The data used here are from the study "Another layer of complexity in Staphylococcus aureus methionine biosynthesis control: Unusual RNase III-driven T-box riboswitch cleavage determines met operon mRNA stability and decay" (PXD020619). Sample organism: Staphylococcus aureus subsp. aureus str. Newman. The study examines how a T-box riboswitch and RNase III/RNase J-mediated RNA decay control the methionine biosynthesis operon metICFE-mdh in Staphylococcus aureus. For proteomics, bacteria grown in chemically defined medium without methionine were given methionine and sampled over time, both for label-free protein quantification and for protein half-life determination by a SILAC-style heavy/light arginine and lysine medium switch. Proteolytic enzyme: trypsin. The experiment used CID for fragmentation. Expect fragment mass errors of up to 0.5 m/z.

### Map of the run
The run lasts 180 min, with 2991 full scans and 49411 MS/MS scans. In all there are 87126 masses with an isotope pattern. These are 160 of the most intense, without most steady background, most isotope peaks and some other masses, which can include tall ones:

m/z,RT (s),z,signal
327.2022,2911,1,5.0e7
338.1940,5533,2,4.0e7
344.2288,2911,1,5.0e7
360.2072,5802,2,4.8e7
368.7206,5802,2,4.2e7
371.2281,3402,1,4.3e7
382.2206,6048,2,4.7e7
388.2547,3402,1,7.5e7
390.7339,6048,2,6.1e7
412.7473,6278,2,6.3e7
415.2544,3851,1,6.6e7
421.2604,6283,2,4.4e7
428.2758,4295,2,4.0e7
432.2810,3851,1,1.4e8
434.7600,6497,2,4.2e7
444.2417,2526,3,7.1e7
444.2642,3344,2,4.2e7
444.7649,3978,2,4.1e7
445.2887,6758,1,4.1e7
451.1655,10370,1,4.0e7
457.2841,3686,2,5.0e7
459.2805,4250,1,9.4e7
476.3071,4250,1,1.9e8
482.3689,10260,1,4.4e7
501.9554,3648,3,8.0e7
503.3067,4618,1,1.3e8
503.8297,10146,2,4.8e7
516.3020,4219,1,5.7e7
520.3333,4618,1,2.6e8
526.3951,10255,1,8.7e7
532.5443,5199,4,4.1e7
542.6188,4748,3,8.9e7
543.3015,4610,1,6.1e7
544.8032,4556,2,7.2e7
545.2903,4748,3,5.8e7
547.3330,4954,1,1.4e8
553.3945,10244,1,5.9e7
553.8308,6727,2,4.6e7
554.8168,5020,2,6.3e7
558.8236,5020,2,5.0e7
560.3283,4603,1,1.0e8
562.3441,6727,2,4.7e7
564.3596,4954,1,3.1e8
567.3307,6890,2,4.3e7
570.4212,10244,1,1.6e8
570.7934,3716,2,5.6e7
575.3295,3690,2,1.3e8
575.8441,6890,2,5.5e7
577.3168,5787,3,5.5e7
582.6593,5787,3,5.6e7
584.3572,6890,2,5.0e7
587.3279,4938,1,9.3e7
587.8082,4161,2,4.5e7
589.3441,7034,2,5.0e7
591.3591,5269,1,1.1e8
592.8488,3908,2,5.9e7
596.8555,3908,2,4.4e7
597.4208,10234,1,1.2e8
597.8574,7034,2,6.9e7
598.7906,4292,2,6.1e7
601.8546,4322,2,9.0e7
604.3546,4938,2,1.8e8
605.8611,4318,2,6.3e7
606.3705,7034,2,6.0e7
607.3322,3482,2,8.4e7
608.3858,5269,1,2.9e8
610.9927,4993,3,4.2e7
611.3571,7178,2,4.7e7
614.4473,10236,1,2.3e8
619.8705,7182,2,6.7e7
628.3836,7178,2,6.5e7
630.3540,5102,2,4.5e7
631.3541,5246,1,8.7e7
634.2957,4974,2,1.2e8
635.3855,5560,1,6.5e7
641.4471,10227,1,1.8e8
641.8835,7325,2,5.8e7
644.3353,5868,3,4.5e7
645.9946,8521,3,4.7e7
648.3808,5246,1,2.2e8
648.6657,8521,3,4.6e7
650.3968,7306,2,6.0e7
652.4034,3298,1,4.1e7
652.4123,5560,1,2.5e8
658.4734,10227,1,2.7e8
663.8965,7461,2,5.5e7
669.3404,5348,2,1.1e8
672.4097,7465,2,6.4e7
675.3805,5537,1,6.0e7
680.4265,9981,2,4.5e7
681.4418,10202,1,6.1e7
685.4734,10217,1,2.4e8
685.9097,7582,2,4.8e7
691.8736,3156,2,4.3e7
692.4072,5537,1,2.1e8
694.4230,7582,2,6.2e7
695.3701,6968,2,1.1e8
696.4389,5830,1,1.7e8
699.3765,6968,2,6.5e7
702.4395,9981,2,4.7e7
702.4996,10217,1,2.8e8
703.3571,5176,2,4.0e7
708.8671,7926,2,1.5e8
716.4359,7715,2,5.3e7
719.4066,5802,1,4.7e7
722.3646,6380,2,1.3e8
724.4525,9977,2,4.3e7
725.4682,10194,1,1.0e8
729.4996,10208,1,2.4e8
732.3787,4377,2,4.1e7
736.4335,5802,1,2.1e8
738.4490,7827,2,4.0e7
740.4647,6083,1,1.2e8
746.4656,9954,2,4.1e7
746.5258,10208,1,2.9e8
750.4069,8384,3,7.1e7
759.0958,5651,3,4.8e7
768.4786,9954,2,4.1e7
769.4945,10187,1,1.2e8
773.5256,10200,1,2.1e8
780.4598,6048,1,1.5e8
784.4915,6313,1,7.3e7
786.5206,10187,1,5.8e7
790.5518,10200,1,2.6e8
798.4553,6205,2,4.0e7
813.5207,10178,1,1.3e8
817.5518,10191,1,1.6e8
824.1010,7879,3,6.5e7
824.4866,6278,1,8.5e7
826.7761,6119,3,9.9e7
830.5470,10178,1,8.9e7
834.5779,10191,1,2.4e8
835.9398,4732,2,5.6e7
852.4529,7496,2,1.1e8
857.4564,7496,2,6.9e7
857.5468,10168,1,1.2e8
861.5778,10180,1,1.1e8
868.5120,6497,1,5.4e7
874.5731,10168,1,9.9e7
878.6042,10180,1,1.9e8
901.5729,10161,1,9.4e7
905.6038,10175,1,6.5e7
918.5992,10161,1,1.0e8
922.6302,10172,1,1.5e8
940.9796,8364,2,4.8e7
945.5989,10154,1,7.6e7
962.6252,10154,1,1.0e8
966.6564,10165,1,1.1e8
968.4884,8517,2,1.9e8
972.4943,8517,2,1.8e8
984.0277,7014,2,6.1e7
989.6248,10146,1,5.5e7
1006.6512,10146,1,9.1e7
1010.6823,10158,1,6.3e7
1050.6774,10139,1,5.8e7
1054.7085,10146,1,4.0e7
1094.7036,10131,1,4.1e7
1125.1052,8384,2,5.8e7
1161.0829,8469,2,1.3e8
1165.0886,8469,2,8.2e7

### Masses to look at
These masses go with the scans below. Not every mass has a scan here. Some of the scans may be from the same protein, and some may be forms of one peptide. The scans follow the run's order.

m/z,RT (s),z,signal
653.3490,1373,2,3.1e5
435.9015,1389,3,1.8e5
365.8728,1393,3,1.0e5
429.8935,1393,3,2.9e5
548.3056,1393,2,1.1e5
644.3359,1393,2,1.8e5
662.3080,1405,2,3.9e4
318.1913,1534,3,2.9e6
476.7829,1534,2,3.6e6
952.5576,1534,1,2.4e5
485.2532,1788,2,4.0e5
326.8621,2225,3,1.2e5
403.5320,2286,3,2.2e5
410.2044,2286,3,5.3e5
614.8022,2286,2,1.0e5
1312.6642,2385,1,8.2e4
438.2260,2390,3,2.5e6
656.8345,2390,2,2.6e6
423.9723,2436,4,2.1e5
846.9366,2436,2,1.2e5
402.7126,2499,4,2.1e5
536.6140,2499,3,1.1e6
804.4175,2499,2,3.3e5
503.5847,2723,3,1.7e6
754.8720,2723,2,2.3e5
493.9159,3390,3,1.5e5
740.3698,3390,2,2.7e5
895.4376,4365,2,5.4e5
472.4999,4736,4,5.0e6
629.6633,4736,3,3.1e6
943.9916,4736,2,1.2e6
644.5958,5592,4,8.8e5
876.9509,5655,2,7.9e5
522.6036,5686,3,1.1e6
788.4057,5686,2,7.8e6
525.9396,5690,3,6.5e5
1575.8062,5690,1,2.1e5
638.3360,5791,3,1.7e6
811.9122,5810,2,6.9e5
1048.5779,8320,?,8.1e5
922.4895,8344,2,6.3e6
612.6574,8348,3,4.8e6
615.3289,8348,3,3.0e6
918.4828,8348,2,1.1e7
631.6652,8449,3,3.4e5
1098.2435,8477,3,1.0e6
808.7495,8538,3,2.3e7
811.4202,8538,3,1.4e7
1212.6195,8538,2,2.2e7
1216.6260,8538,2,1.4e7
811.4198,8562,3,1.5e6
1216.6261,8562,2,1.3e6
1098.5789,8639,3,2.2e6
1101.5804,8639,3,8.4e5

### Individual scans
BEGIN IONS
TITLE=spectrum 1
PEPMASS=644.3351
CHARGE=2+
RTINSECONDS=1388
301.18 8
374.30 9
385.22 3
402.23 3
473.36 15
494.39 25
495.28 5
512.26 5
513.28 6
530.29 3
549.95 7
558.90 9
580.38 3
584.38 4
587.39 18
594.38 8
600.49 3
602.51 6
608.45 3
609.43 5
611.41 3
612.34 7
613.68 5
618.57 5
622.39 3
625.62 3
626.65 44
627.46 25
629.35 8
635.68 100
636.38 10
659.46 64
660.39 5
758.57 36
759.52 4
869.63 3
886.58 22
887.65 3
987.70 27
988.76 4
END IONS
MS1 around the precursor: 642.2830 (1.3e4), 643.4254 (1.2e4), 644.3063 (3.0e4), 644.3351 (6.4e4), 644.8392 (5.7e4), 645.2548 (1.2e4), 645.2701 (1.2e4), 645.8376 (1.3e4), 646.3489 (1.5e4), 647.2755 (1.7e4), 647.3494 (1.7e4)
Best match: NGETQVGEVAKR
Probability correct: 99%
Matched peaks:
374.30: y3
473.36: y4
602.51: y5
659.46: y6
758.57: y7
886.58: y8
987.70: y9
494.39: y9++
558.90: y10++
587.39: y11++
301.18: b3
402.23: b4
530.29: b5
629.35: b6
584.38: y5-H2O
869.63: y8-NH3
385.22: b4-NH3
512.26: b5-H2O
513.28: b5-NH3
611.41: b6-H2O
612.34: b6-NH3
635.68: precursor-H2O++
660.39: y6 M+1
759.52: y7 M+1
887.65: y8 M+1
988.76: y9 M+1

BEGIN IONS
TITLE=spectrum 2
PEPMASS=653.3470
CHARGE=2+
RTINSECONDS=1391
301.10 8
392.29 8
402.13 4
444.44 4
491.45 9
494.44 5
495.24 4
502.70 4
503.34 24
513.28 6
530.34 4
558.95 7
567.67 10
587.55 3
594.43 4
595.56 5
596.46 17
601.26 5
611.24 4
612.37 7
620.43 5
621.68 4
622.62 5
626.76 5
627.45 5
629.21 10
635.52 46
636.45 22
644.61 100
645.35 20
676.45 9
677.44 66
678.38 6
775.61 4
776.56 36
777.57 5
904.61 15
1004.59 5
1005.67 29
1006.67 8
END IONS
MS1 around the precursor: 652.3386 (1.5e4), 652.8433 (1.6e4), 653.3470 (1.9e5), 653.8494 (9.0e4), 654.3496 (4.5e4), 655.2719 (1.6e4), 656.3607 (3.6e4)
Compared with scan 1, the neutral mass is about 18.02 Da heavier. The peaks in common include scan 1's b3, b4, b5 and b6. Shifted by that mass: that scan's y3 to 392.29, y4 to 491.45, y5 to 620.43, y6 to 677.44, y7 to 776.56.
Best match: NGETQVGEVAK(+8)R(+10)
Probability correct: 99%
Matched peaks:
392.29: y3
491.45: y4
620.43: y5
677.44: y6
776.56: y7
904.61: y8
1005.67: y9
503.34: y9++
596.46: y11++
301.10: b3
402.13: b4
530.34: b5
629.21: b6
513.28: b5-NH3
611.24: b6-H2O
612.37: b6-NH3
644.61: precursor-H2O++
678.38: y6 M+1
777.57: y7 M+1
1006.67: y9 M+1

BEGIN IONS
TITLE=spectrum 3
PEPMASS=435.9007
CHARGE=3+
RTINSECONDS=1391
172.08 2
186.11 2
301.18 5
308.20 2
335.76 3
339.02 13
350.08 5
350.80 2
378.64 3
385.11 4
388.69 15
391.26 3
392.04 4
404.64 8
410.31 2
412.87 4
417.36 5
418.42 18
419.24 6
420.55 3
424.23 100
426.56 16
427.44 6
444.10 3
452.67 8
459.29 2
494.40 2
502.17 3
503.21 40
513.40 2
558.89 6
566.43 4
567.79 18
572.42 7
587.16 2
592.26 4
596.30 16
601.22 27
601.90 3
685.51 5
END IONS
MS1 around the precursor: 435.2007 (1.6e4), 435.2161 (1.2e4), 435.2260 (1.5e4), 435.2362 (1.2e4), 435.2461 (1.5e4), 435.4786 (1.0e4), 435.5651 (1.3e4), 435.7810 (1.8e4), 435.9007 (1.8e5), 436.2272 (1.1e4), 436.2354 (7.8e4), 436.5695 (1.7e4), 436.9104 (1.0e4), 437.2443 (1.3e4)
The same neutral mass as scan 2, in a different charge state and at about the same time. The peaks in common include that scan's b3, y9++ and y11++.
Best match: NGETQVGEVAK(+8)R(+10)
Probability correct: 99%
Matched peaks:
339.02: y6++
388.69: y7++
452.67: y8++
503.21: y9++
567.79: y10++
596.30: y11++
172.08: b2
301.18: b3
385.11: b4-NH3

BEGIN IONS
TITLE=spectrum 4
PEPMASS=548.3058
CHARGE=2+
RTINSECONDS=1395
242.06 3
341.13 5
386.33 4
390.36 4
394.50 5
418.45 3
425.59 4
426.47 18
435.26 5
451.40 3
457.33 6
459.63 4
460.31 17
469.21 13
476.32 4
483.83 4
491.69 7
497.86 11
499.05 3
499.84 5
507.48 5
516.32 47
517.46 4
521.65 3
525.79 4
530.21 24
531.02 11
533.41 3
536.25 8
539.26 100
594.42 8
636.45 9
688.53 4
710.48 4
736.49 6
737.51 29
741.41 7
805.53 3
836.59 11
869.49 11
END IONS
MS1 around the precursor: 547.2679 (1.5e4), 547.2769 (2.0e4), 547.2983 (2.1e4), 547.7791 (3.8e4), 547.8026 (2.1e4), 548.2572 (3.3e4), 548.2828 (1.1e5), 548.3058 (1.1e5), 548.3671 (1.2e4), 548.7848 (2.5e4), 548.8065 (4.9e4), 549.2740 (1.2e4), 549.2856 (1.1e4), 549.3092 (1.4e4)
Best match: TGTVTMDVK(+8)K(+8)
Probability correct: 99%
Matched peaks:
390.36: y3
636.45: y5
737.51: y6
836.59: y7
469.21: y8++
497.86: y9++
460.31: b5
805.53: b8
242.06: b3-H2O
341.13: b4-H2O
539.26: precursor-H2O++

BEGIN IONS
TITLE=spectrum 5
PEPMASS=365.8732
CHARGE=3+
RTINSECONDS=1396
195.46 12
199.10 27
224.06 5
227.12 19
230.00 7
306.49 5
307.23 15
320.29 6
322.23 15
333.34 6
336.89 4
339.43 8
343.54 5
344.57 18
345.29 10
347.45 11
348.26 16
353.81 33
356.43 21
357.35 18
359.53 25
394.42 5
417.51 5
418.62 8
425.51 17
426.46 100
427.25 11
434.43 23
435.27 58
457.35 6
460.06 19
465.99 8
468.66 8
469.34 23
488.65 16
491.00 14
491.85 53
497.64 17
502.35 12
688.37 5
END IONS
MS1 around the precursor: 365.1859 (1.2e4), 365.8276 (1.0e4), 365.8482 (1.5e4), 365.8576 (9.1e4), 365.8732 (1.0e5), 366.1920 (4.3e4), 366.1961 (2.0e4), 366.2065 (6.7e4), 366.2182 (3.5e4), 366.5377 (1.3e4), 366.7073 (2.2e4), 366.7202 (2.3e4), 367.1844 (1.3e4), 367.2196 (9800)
Best match: TGTVTMDVK(+8)K(+8)
Probability correct: 60%
Could also be: none of these, probability 40%
Matched peaks:
418.62: y7++
469.34: y8++
497.64: y9++
353.81: b7++
688.37: b7-H2O
394.42: b8-H2O++

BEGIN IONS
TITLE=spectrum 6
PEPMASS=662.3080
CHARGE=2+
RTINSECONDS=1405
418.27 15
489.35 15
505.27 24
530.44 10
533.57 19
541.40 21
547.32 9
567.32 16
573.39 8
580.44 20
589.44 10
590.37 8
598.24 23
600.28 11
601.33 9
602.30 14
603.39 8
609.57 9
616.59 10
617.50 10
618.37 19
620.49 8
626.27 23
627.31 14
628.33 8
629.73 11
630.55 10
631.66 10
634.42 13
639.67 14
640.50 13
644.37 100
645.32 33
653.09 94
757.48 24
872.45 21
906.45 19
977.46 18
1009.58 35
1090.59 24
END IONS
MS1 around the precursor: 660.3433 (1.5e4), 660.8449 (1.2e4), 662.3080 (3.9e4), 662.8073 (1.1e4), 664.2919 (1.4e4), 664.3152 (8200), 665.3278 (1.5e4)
Best match: (cam)-AWHDHSDAISK
Probability correct: 85%
Could also be: none of these, probability 15%
Matched peaks:
418.27: y4
620.49: y6
757.48: y7
872.45: y8
1009.58: y9
567.32: b4
906.45: b7
977.46: b8
1090.59: b9
589.44: b10++ or y10-H2O++
653.09: precursor-H2O++

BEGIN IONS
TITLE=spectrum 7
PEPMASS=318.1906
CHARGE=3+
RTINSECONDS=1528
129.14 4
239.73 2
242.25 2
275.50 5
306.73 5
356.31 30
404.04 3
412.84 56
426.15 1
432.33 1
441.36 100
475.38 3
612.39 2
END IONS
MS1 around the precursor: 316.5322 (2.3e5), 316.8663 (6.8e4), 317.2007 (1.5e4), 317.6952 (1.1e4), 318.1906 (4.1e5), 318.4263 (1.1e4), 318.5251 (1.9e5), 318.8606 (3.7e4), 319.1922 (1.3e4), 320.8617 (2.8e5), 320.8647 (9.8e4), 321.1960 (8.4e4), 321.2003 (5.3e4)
Best match: AGIVHASIGK
Probability correct: 99%
Matched peaks:
475.38: y5
612.39: y6
306.73: y6++
356.31: y7++
412.84: y8++
441.36: y9++
242.25: b3

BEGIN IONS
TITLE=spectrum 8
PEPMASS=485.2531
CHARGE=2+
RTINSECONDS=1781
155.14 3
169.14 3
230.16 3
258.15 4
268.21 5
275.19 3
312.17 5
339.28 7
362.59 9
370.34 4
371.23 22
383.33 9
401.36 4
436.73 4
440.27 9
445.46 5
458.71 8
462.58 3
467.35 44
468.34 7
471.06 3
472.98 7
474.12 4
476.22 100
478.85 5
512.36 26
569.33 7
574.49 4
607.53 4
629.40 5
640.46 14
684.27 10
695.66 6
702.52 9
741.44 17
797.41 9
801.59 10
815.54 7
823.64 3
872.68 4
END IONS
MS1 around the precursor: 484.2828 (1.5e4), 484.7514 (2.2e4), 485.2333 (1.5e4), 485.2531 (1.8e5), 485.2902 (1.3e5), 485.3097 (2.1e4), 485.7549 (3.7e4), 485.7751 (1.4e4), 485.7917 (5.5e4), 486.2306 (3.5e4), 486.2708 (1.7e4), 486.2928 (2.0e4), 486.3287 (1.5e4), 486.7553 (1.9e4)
Best match: EVTQEDLK(+8)
Probability correct: 99%
Matched peaks:
155.14: y1
268.21: y2
383.33: y3
512.36: y4
640.46: y5
741.44: y6
371.23: y6++
702.52: b6
815.54: b7
823.64: y7-NH3
312.17: b3-H2O
440.27: b4-H2O
569.33: b5-H2O
684.27: b6-H2O
797.41: b7-H2O
476.22: precursor-H2O++

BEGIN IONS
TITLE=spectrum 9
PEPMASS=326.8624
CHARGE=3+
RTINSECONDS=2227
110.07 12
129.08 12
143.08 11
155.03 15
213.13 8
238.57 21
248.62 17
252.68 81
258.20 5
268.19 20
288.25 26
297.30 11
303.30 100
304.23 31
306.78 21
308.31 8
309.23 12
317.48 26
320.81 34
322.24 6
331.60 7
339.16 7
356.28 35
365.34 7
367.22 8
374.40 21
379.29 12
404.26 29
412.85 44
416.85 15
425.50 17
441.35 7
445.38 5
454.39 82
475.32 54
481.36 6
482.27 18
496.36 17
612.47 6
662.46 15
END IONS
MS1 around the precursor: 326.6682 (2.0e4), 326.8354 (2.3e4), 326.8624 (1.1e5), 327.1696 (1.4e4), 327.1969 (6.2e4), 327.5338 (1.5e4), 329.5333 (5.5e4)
Against scan 7, this peptide measures about 26.02 Da heavier. Shared peaks include scan 7's y5, y6, y6++, y7++, y8++ and y9++. Moved by the same mass: scan 7's b3 to 268.19.
Best match: (+26)-AGIVHASIGK
Probability correct: 80%
Could also be: none of these, probability 20%
Matched peaks:
404.26: y4
475.32: y5
612.47: y6
306.78: y6++
356.28: y7++
412.85: y8++
441.35: y9++
155.03: b2
268.19: b3
367.22: b4
252.68: b5++
288.25: b6++
662.46: b7
331.60: b7++
416.85: b9++
129.08: y1-H2O
379.29: b8-H2O++
339.16: a4
320.81: precursor-H2O+++
110.07: Imm-H

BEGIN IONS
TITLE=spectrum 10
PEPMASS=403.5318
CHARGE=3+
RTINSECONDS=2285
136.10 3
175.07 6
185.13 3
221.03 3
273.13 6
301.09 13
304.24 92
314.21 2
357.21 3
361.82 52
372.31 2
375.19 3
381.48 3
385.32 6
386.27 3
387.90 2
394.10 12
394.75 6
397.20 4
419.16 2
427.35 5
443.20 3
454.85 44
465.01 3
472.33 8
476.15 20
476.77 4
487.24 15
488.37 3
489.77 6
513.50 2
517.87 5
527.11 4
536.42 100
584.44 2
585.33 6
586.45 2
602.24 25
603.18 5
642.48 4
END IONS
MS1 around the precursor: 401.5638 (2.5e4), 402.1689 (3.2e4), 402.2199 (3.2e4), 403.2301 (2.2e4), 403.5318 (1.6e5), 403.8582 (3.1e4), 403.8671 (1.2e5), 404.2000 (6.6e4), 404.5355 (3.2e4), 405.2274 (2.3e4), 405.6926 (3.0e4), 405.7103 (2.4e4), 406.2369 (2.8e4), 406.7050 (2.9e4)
Best match: HYADDYLRR
Probability correct: 99%
Matched peaks:
175.07: y1
304.24: y4++
361.82: y5++
419.16: y6++
454.85: y7++
536.42: y8++
301.09: b2
372.31: b3
487.24: b4
602.24: b5
517.87: b8++
273.13: a2
136.10: Imm-Y
488.37: b4 M+1
603.18: b5 M+1

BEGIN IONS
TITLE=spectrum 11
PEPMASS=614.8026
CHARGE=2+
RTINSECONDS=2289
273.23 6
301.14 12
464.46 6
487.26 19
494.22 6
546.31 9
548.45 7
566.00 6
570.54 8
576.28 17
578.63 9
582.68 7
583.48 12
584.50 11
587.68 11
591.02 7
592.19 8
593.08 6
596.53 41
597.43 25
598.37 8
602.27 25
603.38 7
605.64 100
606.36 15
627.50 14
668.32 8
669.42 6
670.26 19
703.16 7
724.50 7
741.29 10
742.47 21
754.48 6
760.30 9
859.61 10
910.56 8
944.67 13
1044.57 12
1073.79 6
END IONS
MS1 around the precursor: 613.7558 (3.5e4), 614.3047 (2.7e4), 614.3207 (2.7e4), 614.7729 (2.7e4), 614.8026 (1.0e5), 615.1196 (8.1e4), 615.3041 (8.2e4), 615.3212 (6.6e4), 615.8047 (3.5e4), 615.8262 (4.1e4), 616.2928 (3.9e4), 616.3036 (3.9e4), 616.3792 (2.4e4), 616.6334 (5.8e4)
Against scan 10, the neutral mass is about 20.02 Da heavier. Recurring here: that scan's b2, b4 and b5. Moved by the same mass, divided by the ion's charge: that scan's y8++ to 546.31.
Best match: HYADDYLR(+10)R(+10)
Probability correct: 99%
Matched peaks:
464.46: y3
627.50: y4
742.47: y5
546.31: y8++
301.14: b2
487.26: b4
602.27: b5
1044.57: b8
724.50: y5-H2O
910.56: y7-H2O
273.23: a2
605.64: precursor-H2O++
603.38: b5 M+1

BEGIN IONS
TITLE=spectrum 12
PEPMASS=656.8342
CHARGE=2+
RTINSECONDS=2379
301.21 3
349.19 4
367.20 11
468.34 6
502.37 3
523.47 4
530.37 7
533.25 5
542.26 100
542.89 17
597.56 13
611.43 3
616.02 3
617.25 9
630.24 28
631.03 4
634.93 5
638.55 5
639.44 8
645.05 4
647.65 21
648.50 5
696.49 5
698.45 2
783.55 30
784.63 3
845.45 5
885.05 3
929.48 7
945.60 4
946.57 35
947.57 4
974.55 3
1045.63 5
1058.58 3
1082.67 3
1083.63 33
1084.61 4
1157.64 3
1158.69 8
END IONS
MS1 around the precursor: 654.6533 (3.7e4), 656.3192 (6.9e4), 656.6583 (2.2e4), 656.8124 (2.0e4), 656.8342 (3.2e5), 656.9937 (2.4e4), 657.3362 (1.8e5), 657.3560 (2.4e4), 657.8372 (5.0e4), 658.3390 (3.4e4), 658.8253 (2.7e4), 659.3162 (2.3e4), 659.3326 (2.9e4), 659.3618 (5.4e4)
Best match: TQHYSVEEAIK(+8)
Probability correct: 99%
Matched peaks:
468.34: y4
696.49: y6
783.55: y7
946.57: y8
1083.63: y9
542.26: y9++
367.20: b3
530.37: b4
617.25: b5
845.45: b7
974.55: b8
1045.63: b9
1158.69: b10
929.48: y8-NH3
349.19: b3-H2O
698.45: b6-H2O
502.37: a4
597.56: y10-H2O++ or y5
647.65: precursor-H2O++
784.63: y7 M+1
947.57: y8 M+1
1084.61: y9 M+1

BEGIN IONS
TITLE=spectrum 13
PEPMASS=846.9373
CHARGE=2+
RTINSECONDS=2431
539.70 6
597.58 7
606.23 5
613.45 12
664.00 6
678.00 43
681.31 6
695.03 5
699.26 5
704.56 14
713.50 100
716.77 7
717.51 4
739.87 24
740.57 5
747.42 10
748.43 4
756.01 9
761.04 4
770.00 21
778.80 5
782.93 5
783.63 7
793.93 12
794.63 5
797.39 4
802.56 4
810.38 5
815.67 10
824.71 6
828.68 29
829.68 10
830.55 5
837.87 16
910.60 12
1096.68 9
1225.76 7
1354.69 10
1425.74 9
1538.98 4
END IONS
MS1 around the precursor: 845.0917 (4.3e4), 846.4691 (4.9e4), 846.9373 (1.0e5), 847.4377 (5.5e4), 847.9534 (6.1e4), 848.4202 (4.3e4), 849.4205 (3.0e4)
Compared with scan 12, this peptide measures about 380.21 Da heavier. Shared peaks include scan 12's y7. Shifted by that mass: that scan's b3 to 747.42 (b6 here), b4 to 910.60 (b7 here), b7 to 1225.76 (b10 here), b8 to 1354.69 (b11 here), b9 to 1425.74 (b12 here).
Best match: VDR(+10)TQHYSVEEAIK(+8)
Probability correct: 99%
Matched peaks:
597.58: y5
783.63: y7
739.87: y12++
747.42: b6
910.60: b7
1096.68: b9
1225.76: b10
613.45: b10++
1354.69: b11
678.00: b11++
1425.74: b12
713.50: b12++
1538.98: b13
770.00: b13++
837.87: precursor-H2O++
748.43: b6 M+1

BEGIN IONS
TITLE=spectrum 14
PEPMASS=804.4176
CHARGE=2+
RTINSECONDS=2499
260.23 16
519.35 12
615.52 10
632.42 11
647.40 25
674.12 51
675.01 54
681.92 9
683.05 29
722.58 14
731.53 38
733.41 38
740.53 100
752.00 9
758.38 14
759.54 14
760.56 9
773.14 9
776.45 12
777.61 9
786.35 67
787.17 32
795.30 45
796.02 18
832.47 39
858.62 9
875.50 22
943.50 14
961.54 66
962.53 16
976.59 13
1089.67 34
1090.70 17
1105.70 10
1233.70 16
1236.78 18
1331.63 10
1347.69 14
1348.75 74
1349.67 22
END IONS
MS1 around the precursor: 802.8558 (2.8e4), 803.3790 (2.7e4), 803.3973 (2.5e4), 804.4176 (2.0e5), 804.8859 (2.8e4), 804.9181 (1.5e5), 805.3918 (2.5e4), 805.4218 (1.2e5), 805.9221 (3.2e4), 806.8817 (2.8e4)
Best match: KDQFKEVTQEDLK
Probability correct: 99%
Matched peaks:
260.23: y2
632.42: y5
733.41: y6
832.47: y7
961.54: y8
1089.67: y9
1236.78: y10
683.05: y11++
740.53: y12++
519.35: b4
647.40: b5
776.45: b6
875.50: b7
976.59: b8
1233.70: b10
1348.75: b11
675.01: b11++
943.50: y8-H2O
1347.69: y11-NH3
758.38: b6-H2O
1331.63: b11-NH3
731.53: b12++ or y12-H2O++
795.30: precursor-H2O++
962.53: y8 M+1
1090.70: y9 M+1
1349.67: b11 M+1

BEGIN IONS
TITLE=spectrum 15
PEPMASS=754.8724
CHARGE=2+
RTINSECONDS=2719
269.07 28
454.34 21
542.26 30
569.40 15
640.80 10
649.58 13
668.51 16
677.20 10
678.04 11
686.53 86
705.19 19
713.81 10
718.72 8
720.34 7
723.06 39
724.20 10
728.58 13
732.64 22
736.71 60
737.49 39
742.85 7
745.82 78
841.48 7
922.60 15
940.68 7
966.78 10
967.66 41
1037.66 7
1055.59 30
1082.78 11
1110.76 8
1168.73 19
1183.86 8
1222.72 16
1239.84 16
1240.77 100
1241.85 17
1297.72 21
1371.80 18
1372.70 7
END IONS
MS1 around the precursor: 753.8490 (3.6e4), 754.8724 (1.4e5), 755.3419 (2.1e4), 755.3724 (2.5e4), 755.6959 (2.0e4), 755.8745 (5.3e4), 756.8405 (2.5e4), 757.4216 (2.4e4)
Best match: HMGTDYK(+8)VDIEGK(+8)
Probability correct: 99%
Matched peaks:
454.34: y4
569.40: y5
668.51: y6
967.66: y8
1082.78: y9
1183.86: y10
1240.77: y11
1371.80: y12
686.53: y12++
269.07: b2
542.26: b5
841.48: b7
940.68: b8
1055.59: b9
1168.73: b10
1297.72: b11
649.58: b11++
1222.72: y11-H2O
922.60: b8-H2O
1037.66: b9-H2O
745.82: precursor-H2O++
1241.85: y11 M+1
1372.70: y12 M+1

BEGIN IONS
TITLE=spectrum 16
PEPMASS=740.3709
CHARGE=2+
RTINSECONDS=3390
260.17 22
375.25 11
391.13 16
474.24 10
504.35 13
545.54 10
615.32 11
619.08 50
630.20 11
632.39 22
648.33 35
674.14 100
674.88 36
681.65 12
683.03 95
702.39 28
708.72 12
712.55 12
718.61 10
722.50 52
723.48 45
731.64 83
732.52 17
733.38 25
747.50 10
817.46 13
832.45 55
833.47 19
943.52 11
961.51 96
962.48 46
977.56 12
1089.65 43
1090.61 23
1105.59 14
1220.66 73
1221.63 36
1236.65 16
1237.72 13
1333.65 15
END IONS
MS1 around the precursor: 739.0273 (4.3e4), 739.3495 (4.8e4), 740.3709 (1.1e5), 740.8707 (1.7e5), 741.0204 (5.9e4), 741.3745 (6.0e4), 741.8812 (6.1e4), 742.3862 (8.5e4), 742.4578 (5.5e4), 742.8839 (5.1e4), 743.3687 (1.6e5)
Compared with scan 14, the neutral mass is about 128.09 Da lighter. The peaks in common include that scan's y2, y5, y6, y7, y8, y9, y10 and y11++. Shifted by that mass: scan 14's b4 to 391.13 (b3 here), b6 to 648.33 (b5 here), b7 to 747.50 (b6 here), b10 to 1105.59 (b9 here), b11 to 1220.66 (b10 here).
Best match: DQFKEVTQEDLK
Probability correct: 99%
Matched peaks:
260.17: y2
375.25: y3
504.35: y4
632.39: y5
733.38: y6
832.45: y7
961.51: y8
1089.65: y9
545.54: y9++
1236.65: y10
619.08: y10++
683.03: y11++
391.13: b3
648.33: b5
747.50: b6
1105.59: b9
1220.66: b10
1333.65: b11
615.32: y5-NH3
943.52: y8-H2O
630.20: b5-H2O
731.64: precursor-H2O++
833.47: y7 M+1
962.48: y8 M+1
1090.61: y9 M+1
1221.63: b10 M+1
1237.72: y10 M+1

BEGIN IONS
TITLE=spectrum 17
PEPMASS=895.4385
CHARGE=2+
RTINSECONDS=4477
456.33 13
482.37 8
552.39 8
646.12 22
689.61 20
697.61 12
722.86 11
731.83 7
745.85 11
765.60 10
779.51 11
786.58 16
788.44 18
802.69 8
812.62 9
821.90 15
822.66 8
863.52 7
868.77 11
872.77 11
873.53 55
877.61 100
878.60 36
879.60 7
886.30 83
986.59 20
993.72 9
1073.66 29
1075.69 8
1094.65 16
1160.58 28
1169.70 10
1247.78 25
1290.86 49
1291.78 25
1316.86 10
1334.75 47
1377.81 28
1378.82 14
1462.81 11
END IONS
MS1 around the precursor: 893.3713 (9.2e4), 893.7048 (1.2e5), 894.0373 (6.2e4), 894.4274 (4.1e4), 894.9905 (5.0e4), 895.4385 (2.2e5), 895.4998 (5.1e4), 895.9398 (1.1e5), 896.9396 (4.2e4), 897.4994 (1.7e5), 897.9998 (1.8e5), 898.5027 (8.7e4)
Best match: ITIQSSSSLSDEEIDR(+10)
Probability correct: 99%
Matched peaks:
873.53: y7
986.59: y8
1073.66: y9
1160.58: y10
1247.78: y11
1334.75: y12
1462.81: y13
731.83: y13++
788.44: y14++
456.33: b4
1377.81: b13
779.51: y14-H2O++
689.61: a7
786.58: y6 or b8-H2O
886.30: precursor-H2O++
1378.82: b13 M+1

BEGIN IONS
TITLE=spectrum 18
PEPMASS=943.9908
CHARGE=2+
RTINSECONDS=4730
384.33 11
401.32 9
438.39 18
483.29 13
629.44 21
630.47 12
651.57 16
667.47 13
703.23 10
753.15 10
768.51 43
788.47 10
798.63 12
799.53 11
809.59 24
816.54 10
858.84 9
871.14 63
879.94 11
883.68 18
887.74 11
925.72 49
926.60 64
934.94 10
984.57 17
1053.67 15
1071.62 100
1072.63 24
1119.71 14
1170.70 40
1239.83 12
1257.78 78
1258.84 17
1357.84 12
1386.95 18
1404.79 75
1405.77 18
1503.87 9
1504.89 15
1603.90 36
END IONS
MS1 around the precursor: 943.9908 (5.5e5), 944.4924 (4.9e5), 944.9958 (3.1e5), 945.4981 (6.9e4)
Best match: LGVNVFSVSTDTHFVHK
Probability correct: 99%
Matched peaks:
667.47: y5
768.51: y6
883.68: y7
984.57: y8
1071.62: y9
1170.70: y10
1257.78: y11
629.44: y11++
1404.79: y12
703.23: y12++
1503.87: y13
809.59: y14++
887.74: y16++
384.33: b4
483.29: b5
630.47: b6
816.54: b8
1119.71: b11
1357.84: b13
1504.89: b14
1603.90: b15
871.14: b16++
1053.67: y9-H2O
798.63: b8-H2O
934.94: precursor-H2O++
1072.63: y9 M+1
1258.84: y11 M+1
1405.77: y12 M+1

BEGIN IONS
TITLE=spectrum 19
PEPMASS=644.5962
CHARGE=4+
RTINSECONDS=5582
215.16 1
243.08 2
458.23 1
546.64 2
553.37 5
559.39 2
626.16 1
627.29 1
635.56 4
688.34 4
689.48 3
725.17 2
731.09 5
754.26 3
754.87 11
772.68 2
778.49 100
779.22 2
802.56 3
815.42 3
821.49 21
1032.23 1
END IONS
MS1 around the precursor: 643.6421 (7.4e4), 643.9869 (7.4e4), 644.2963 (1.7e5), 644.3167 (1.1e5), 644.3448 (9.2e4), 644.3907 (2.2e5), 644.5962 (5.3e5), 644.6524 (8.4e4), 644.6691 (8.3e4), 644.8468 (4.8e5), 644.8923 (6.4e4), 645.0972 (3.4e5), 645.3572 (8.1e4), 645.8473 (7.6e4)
Best match: IEAAQYFDGK(+8)GEIPR(+10)EDVATVLK(+8)
Probability correct: 75%
Could also be: none of these, probability 25%
Matched peaks:
754.87: y20+++
778.49: y21+++
821.49: y22+++
243.08: b2
215.16: a2

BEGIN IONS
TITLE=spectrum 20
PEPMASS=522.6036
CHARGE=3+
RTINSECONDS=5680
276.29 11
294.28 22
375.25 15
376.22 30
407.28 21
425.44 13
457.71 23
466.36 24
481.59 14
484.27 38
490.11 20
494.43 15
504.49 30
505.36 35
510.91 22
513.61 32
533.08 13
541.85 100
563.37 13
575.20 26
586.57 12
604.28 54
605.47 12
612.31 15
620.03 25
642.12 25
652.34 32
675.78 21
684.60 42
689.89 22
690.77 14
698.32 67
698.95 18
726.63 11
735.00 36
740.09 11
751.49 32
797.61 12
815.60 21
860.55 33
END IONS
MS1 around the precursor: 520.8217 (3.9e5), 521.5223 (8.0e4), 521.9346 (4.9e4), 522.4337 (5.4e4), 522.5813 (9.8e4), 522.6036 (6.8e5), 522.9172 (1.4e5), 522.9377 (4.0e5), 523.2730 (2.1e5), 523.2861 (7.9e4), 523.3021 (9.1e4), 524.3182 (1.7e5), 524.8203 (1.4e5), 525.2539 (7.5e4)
Best match: AVITVPAYFNDAER
Probability correct: 99%
Matched peaks:
375.25: y3
490.11: y4
604.28: y5
751.49: y6
376.22: y6++
457.71: y7++
541.85: y9++
642.12: y11++
698.32: y12++
484.27: b5
652.34: b7
815.60: b8
466.36: b5-H2O
563.37: b6-H2O
605.47: y5 M+1

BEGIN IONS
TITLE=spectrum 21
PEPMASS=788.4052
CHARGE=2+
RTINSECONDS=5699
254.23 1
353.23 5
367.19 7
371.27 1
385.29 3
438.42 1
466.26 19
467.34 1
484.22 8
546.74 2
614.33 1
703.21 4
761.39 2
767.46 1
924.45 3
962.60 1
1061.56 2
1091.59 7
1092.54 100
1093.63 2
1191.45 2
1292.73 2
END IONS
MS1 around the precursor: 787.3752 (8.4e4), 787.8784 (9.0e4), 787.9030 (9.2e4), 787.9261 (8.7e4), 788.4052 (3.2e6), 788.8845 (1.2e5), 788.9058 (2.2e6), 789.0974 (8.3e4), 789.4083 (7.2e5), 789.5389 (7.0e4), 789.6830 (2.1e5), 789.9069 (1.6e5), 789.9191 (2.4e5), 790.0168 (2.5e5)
Compared with scan 20, this peptide measures about 10.01 Da heavier. Shared peaks include scan 20's b5. Moved by the same mass, divided by the ion's charge: scan 20's y5 to 614.33, y6 to 761.39, y9++ to 546.74, y12++ to 703.21.
Best match: AVITVPAYFNDAER(+10)
Probability correct: 99%
Matched peaks:
614.33: y5
761.39: y6
924.45: y7
1092.54: y9
546.74: y9++
1292.73: y11
703.21: y12++
484.22: b5
962.60: b9
466.26: b5-H2O
1093.63: y9 M+1

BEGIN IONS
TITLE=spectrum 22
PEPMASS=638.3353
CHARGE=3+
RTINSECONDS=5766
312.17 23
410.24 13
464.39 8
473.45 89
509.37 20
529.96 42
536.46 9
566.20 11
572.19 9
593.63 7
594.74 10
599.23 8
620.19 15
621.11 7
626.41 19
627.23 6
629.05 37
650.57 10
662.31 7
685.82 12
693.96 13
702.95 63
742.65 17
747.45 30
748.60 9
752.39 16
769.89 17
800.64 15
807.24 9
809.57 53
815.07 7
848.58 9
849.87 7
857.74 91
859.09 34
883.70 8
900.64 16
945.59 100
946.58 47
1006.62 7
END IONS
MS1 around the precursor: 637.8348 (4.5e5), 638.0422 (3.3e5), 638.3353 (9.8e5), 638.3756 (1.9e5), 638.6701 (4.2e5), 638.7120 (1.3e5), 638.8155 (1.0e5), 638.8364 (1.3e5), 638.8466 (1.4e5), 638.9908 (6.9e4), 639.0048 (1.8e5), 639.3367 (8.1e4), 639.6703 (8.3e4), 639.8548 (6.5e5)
Against scan 18, the neutral mass is about 26.02 Da heavier. Shared peaks include that scan's y11++, y12++ and y14++. Moved by the same mass: that scan's b4 to 410.24, b5 to 509.37.
Best match: (+26)-LGVNVFSVSTDTHFVHK
Probability correct: 70%
Could also be: none of these, probability 30%
Matched peaks:
536.46: y9++
629.05: y11++
702.95: y12++
752.39: y13++
809.57: y14++
859.09: y15++
410.24: b4
509.37: b5
693.96: y12-H2O++
800.64: y14-H2O++
849.87: y15-H2O++

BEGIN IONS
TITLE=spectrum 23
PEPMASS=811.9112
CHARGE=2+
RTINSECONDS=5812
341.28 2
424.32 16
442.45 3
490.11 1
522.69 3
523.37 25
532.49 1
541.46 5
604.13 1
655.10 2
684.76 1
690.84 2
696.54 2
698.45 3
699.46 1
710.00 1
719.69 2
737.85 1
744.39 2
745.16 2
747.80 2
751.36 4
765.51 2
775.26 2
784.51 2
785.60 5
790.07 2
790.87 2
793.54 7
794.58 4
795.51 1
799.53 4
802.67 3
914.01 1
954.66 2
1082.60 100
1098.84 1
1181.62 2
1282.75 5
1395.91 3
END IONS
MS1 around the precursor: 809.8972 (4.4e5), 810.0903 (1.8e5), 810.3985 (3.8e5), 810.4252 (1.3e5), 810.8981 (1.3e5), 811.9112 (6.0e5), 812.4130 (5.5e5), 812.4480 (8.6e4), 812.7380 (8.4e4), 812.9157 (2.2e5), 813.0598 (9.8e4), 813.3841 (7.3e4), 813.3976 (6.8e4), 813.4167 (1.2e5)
Relative to scan 20, this peptide measures about 57.02 Da heavier. The peaks in common include that scan's y6 and y12++. Moved by the same mass: that scan's b5 to 541.46.
Best match: (cam)-AVITVPAYFNDAER
Probability correct: 85%
Could also be: none of these, probability 15%
Matched peaks:
751.36: y6
1082.60: y9
1181.62: y10
1282.75: y11
1395.91: y12
698.45: y12++
442.45: b4
541.46: b5
424.32: b4-H2O
523.37: b5-H2O

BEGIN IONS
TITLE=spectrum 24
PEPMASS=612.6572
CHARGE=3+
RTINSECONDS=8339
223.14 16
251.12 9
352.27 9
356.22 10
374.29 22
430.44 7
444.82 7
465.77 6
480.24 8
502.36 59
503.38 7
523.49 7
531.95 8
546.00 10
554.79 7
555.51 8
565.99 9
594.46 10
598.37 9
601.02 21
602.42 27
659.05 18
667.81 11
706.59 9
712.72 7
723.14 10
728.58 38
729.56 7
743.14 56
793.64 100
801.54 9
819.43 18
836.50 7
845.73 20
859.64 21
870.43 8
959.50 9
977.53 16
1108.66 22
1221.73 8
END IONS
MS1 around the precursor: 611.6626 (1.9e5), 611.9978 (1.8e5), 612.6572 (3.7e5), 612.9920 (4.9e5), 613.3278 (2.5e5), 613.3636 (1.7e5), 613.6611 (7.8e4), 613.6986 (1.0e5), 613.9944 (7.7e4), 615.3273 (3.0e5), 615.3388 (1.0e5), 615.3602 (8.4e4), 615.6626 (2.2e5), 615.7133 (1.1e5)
Best match: SYTPQEISAMILQNLK
Probability correct: 99%
Matched peaks:
374.29: y3
502.36: y4
728.58: y6
859.64: y7
430.44: y7++
465.77: y8++
565.99: y10++
743.14: y13++
793.64: y14++
251.12: b2
352.27: b3
819.43: b7
977.53: b9
1108.66: b10
554.79: b10++
1221.73: b11
667.81: b12++
845.73: b15++
356.22: y3-H2O
598.37: y5-NH3
801.54: b7-H2O
444.82: b8-H2O++
959.50: b9-H2O
480.24: b9-H2O++
546.00: b10-H2O++
602.42: b11-H2O++
659.05: b12-H2O++
723.14: b13-H2O++
836.50: b15-H2O++
223.14: a2
503.38: y4 M+1
729.56: y6 M+1

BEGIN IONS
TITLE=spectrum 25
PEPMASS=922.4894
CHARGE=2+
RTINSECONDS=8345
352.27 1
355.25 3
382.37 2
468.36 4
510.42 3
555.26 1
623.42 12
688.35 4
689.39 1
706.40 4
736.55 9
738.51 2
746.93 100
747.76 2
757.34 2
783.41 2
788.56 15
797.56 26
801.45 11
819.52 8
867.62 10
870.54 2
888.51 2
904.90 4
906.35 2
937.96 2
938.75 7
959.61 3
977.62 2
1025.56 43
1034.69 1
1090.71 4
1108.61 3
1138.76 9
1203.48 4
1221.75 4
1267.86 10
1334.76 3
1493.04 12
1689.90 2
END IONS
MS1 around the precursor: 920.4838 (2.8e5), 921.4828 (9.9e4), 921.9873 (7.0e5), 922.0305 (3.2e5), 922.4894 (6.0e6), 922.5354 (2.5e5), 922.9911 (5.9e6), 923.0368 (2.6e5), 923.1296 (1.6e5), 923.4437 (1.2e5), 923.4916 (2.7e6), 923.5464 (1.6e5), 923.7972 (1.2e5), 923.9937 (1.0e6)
Compared with scan 24, the neutral mass is about 8.01 Da heavier. The peaks in common include that scan's b3, b7, b9, b10 and b11. Shifted by that mass, divided by the ion's charge: scan 24's y3 to 382.37, y4 to 510.42, y6 to 736.55, y7 to 867.62, y13++ to 746.93.
Best match: SYTPQEISAMILQNLK(+8)
Probability correct: 99%
Matched peaks:
382.37: y3
510.42: y4
623.42: y5
736.55: y6
867.62: y7
938.75: y8
1025.56: y9
1138.76: y10
1267.86: y11
1493.04: y13
746.93: y13++
797.56: y14++
352.27: b3
706.40: b6
819.52: b7
977.62: b9
1108.61: b10
1221.75: b11
1334.76: b12
1689.90: b15
788.56: y14-H2O++
688.35: b6-H2O
801.45: b7-H2O
888.51: b8-H2O
959.61: b9-H2O
1090.71: b10-H2O

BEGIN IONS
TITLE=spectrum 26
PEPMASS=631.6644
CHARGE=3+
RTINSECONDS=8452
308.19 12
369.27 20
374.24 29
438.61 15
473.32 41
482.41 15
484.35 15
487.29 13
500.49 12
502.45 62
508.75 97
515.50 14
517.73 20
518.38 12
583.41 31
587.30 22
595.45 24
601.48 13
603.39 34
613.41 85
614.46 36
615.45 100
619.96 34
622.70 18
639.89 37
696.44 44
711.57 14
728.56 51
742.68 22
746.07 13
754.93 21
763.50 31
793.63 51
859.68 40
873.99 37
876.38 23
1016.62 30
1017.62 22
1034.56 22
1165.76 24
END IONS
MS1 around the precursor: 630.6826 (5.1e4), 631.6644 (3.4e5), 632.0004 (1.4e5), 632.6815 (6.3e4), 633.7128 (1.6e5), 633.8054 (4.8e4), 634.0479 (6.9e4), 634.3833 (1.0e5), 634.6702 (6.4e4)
Best match: (cam)-SYTPQEISAMILQNLK
Probability correct: 40%
Could also be: none of these, probability 60%
Matched peaks:
374.24: y3
502.45: y4
615.45: y5
728.56: y6
859.68: y7
793.63: y14++
308.19: b2
763.50: b6
876.38: b7
482.41: b8++
1034.56: b9
517.73: b9++
1165.76: b10
583.41: b10++
639.89: b11++
696.44: b12++
873.99: b15++
484.35: y4-H2O
711.57: y6-NH3
500.49: y9-H2O++
473.32: b8-H2O++
1016.62: b9-H2O

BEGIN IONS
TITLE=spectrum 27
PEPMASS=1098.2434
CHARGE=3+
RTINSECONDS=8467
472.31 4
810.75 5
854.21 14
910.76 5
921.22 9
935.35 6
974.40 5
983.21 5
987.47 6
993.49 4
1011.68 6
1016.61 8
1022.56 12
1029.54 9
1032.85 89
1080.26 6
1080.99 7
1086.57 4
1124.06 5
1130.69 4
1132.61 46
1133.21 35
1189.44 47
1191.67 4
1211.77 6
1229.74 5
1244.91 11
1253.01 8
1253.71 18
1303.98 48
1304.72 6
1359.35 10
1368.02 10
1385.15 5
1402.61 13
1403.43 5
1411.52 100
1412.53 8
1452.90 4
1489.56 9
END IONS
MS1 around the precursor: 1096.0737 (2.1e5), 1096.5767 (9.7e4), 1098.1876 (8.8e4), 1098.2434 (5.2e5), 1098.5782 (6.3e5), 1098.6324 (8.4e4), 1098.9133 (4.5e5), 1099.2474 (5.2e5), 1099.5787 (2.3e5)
Best match: DLSGVSQTQISLPFISAGENGPLHLEVNLTR
Probability correct: 90%
Matched peaks:
1191.67: y10
810.75: y15++
854.21: y16++
910.76: y17++
1032.85: y19++
1132.61: y21++
1189.44: y22++
1303.98: y24++
1368.02: y25++
1411.52: y26++
974.40: y27+++
1489.56: y28++
993.49: y28+++
1022.56: y29+++
472.31: b5
1029.54: b10
1229.74: b12
1452.90: b28++
1080.26: y20-H2O++
1211.77: b12-H2O
1016.61: y29-H2O+++ or y29-NH3+++
1402.61: y26-H2O++ or y26-NH3++

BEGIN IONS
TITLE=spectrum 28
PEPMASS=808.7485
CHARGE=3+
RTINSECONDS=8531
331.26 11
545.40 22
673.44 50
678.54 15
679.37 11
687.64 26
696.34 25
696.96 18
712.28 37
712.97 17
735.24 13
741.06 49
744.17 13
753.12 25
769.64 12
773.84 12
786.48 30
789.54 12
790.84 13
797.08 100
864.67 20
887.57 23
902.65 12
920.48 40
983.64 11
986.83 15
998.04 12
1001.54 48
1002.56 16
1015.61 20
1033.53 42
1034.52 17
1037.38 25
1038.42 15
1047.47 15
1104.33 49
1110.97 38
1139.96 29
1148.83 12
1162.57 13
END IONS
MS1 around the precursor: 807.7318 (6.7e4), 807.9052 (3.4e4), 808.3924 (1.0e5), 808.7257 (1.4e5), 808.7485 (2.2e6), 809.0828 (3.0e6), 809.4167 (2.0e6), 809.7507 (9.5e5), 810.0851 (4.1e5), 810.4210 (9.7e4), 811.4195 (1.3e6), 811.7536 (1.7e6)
Best match: VSFTDEQLIENFNTLQDVLAK
Probability correct: 99%
Matched peaks:
331.26: y3
545.40: y5
673.44: y6
786.48: y7
887.57: y8
1001.54: y9
696.34: y12++
753.12: y13++
920.48: b8
1033.53: b9
1162.57: b10
712.28: b12++
769.64: b13++
998.04: b17++
1047.47: b18++
1104.33: b19++
1139.96: b20++
983.64: y9-H2O
744.17: y13-H2O++
864.67: y15-H2O++
1015.61: b9-H2O
1002.56: y9 M+1
1034.52: b9 M+1

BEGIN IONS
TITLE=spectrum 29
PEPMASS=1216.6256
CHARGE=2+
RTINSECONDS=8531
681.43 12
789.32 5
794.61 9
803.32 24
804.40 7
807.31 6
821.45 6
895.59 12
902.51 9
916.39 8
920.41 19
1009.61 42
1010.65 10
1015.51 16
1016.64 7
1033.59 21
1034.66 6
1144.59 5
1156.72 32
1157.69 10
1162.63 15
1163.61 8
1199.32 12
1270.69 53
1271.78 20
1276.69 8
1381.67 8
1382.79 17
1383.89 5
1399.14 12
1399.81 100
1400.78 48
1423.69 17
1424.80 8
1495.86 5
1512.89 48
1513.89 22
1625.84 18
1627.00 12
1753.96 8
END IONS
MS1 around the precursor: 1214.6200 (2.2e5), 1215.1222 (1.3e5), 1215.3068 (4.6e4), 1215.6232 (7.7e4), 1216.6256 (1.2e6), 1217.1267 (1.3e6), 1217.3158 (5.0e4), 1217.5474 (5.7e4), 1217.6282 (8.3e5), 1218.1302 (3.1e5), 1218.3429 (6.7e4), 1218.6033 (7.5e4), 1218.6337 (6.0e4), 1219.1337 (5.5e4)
Against scan 28, this peptide measures about 8.01 Da heavier. The peaks in common include scan 28's b8, b9 and b10. Moved by the same mass: that scan's y6 to 681.43, y7 to 794.61, y8 to 895.59, y9 to 1009.61.
Best match: VSFTDEQLIENFNTLQDVLAK(+8)
Probability correct: 99%
Matched peaks:
681.43: y6
794.61: y7
895.59: y8
1009.61: y9
1156.72: y10
1270.69: y11
1399.81: y12
1512.89: y13
1625.84: y14
1753.96: y15
807.31: b7
920.41: b8
1033.59: b9
1162.63: b10
1276.69: b11
1423.69: b12
1382.79: y12-NH3
1495.86: y13-NH3
789.32: b7-H2O
902.51: b8-H2O
1015.51: b9-H2O
1144.59: b10-H2O
1010.65: y9 M+1
1034.66: b9 M+1
1157.69: y10 M+1
1163.61: b10 M+1
1271.78: y11 M+1
1383.89: y12-NH3 M+1
1400.78: y12 M+1
1424.80: b12 M+1
1513.89: y13 M+1
1627.00: y14 M+1

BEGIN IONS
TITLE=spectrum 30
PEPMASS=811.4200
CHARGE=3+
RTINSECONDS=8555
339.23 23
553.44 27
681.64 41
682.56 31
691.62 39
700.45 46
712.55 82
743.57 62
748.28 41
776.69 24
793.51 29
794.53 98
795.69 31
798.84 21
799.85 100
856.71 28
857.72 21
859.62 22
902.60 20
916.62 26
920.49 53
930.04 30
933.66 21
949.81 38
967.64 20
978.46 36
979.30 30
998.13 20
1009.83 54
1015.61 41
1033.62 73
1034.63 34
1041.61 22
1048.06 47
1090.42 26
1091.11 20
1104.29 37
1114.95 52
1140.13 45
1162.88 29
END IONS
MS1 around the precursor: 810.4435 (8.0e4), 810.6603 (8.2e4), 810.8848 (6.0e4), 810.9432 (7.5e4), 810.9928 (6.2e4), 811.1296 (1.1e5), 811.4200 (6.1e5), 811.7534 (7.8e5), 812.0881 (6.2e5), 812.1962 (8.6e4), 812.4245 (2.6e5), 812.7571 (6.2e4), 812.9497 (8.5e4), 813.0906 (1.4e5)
Same neutral mass as scan 29, in a different charge state and at about the same time. Recurring here: that scan's b8, b9, b10, y6, y7 and y9.
Best match: VSFTDEQLIENFNTLQDVLAK(+8)
Probability correct: 90%
Matched peaks:
339.23: y3
553.44: y5
681.64: y6
794.53: y7
1009.83: y9
700.45: y12++
920.49: b8
1033.62: b9
1162.88: b10
712.55: b12++
998.13: b17++
1104.29: b19++
776.69: y7-H2O
902.60: b8-H2O
1015.61: b9-H2O
795.69: y7 M+1
1034.63: b9 M+1

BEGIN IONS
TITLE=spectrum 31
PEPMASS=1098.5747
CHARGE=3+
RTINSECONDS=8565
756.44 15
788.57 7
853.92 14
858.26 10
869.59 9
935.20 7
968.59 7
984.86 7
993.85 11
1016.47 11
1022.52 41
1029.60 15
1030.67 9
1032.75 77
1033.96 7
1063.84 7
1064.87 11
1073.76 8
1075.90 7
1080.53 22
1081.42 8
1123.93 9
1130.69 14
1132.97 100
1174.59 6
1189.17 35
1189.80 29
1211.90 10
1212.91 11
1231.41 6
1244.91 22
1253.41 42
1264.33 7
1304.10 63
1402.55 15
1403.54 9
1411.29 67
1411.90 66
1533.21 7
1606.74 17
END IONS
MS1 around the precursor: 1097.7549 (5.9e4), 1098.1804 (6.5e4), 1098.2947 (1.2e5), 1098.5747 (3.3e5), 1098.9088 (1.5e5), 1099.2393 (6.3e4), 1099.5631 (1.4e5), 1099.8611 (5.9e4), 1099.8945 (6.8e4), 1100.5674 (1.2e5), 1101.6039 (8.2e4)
Best match: DLSGVSQTQISLPFISAGENGPLHLEVNLTR via the M+1 peak
Probability correct: 45%
Could also be: DLSGVSQTQISLPFISAGEN(deam)GPLHLEVNLTR, probability 30%; DLSGVSQTQISLPFISAGENGPLHLEVN(deam)LTR, probability 5%; none of these, probability 20%
Matched peaks for the first candidate:
853.92: y16++
1032.75: y19++
1132.97: y21++
1189.17: y22++
1253.41: y23++
1304.10: y24++
869.59: y24+++
1411.29: y26++
1533.21: y29++
1022.52: y29+++
788.57: b8
1029.60: b10
1174.59: y10-NH3
1080.53: y20-NH3++ or y20-H2O++
1030.67: b10 M+1

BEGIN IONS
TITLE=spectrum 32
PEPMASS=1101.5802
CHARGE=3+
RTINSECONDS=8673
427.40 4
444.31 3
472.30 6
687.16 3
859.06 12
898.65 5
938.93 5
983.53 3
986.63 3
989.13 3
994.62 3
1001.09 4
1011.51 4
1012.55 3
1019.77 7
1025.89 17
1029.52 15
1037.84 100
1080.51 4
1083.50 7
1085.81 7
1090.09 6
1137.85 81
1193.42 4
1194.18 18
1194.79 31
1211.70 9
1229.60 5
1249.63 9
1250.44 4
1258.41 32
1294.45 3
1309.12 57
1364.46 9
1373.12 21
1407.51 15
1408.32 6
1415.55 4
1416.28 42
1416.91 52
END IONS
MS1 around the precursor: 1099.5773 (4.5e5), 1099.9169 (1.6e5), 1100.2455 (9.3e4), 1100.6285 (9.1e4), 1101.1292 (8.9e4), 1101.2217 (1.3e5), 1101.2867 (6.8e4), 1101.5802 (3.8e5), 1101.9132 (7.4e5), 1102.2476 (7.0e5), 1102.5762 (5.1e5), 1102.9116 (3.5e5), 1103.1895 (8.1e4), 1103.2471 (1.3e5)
Compared with scan 27, the neutral mass is about 10.01 Da heavier. The peaks in common include scan 27's b5, b10 and b12. Shifted by that mass, divided by the ion's charge: scan 27's y16++ to 859.06, y19++ to 1037.84, y21++ to 1137.85, y22++ to 1194.18, y24++ to 1309.12.
Best match: DLSGVSQTQISLPFISAGENGPLHLEVNLTR(+10)
Probability correct: 90%
Matched peaks:
859.06: y16++
989.13: y18++
1037.84: y19++
1137.85: y21++
1194.18: y22++
1258.41: y23++
1309.12: y24++
1373.12: y25++
1416.28: y26++
1025.89: y29+++
472.30: b5
1029.52: b10
1229.60: b12
1407.51: y26-H2O++
1011.51: b10-H2O
1211.70: b12-H2O
444.31: a5
1249.63: y23-NH3++ or y23-H2O++

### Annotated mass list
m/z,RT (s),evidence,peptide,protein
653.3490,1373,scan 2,NGETQVGEVAK(+8)R(+10),dnaK
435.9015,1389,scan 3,NGETQVGEVAK(+8)R(+10),dnaK
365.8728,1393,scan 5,TGTVTMDVK(+8)K(+8) (uncertain),"rplA, if the peptide is right"
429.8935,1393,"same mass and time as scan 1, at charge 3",NGETQVGEVAKR,dnaK
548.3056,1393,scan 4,TGTVTMDVK(+8)K(+8),rplA
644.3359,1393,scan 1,NGETQVGEVAKR,dnaK
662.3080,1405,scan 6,(cam)-AWHDHSDAISK,ahpC
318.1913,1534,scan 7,AGIVHASIGK,rplA
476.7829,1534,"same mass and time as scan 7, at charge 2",AGIVHASIGK,rplA
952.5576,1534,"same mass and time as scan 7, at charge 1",AGIVHASIGK,rplA
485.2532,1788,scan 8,EVTQEDLK(+8),ahpC
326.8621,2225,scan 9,(+26)-AGIVHASIGK (uncertain),"rplA, if the peptide is right"
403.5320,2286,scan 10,HYADDYLRR,Uncharacterized protein (A0A0H3KI18)
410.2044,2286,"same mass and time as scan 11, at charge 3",HYADDYLR(+10)R(+10),Uncharacterized protein (A0A0H3KI18)
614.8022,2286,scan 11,HYADDYLR(+10)R(+10),Uncharacterized protein (A0A0H3KI18)
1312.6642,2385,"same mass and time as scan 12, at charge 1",TQHYSVEEAIK(+8),rplA
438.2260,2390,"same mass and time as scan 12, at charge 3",TQHYSVEEAIK(+8),rplA
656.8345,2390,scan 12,TQHYSVEEAIK(+8),rplA
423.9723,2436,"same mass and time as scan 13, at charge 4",VDR(+10)TQHYSVEEAIK(+8),rplA
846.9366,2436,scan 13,VDR(+10)TQHYSVEEAIK(+8),rplA
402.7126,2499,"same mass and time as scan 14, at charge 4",KDQFKEVTQEDLK,ahpC
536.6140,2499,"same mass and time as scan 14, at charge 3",KDQFKEVTQEDLK,ahpC
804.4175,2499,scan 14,KDQFKEVTQEDLK,ahpC
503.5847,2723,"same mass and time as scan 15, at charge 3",HMGTDYK(+8)VDIEGK(+8),dnaK
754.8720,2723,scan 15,HMGTDYK(+8)VDIEGK(+8),dnaK
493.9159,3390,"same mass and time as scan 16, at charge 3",DQFKEVTQEDLK,ahpC
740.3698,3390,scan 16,DQFKEVTQEDLK,ahpC
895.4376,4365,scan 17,ITIQSSSSLSDEEIDR(+10),dnaK
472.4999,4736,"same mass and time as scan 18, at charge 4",LGVNVFSVSTDTHFVHK,ahpC
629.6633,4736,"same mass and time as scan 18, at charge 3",LGVNVFSVSTDTHFVHK,ahpC
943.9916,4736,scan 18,LGVNVFSVSTDTHFVHK,ahpC
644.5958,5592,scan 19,IEAAQYFDGK(+8)GEIPR(+10)EDVATVLK(+8) (uncertain),"Uncharacterized protein (A0A0H3KI18), if the peptide is right"
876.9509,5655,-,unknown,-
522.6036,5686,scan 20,AVITVPAYFNDAER,dnaK
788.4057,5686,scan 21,AVITVPAYFNDAER(+10),dnaK
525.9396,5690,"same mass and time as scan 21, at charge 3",AVITVPAYFNDAER(+10),dnaK
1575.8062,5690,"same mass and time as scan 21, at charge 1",AVITVPAYFNDAER(+10),dnaK
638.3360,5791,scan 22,(+26)-LGVNVFSVSTDTHFVHK (uncertain),"ahpC, if the peptide is right"
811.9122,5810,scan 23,(cam)-AVITVPAYFNDAER,dnaK
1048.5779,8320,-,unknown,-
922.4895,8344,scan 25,SYTPQEISAMILQNLK(+8),dnaK
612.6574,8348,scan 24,SYTPQEISAMILQNLK,dnaK
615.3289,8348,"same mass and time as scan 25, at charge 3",SYTPQEISAMILQNLK(+8),dnaK
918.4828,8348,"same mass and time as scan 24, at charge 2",SYTPQEISAMILQNLK,dnaK
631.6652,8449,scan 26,(cam)-SYTPQEISAMILQNLK (only a guess),"dnaK, if the peptide is right"
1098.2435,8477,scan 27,DLSGVSQTQISLPFISAGENGPLHLEVNLTR,dnaK
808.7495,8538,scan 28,VSFTDEQLIENFNTLQDVLAK,rplA
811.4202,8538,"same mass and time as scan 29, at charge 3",VSFTDEQLIENFNTLQDVLAK(+8),rplA
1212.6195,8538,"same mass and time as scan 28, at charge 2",VSFTDEQLIENFNTLQDVLAK,rplA
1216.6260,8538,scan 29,VSFTDEQLIENFNTLQDVLAK(+8),rplA
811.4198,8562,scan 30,VSFTDEQLIENFNTLQDVLAK(+8),rplA
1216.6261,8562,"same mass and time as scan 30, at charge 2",VSFTDEQLIENFNTLQDVLAK(+8),rplA
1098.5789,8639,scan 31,DLSGVSQTQISLPFISAGENGPLHLEVNLTR via the M+1 peak (only a guess),"dnaK, if the peptide is right"
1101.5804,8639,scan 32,DLSGVSQTQISLPFISAGENGPLHLEVNLTR(+10),dnaK

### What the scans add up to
- Scans 1, 2, 3, 15, 17, 20, 21, 23, 24, 25, 27 and 32: 6 peptides of Chaperone protein DnaK (dnaK, A6QHC3). These scans cover residues 44-55, 70-98, 112-125, 242-272 and 469-484 of its 610 residues. Scans 26 and 31 may belong here too.
- Scans 4, 7, 12, 13, 28, 29 and 30: 5 peptides of Large ribosomal subunit protein uL1 (rplA, A6QEJ0). These scans cover residues 15-28, 142-151 and 168-198 of its 230 residues. Scans 5 and 9 may belong here too.
- Scans 6, 8, 14, 16 and 18: 5 peptides of Alkyl hydroperoxide reductase C (ahpC, P0A0B5). These scans cover residues 20-32 and 66-93 of its 189 residues. Scan 22 may belong here too.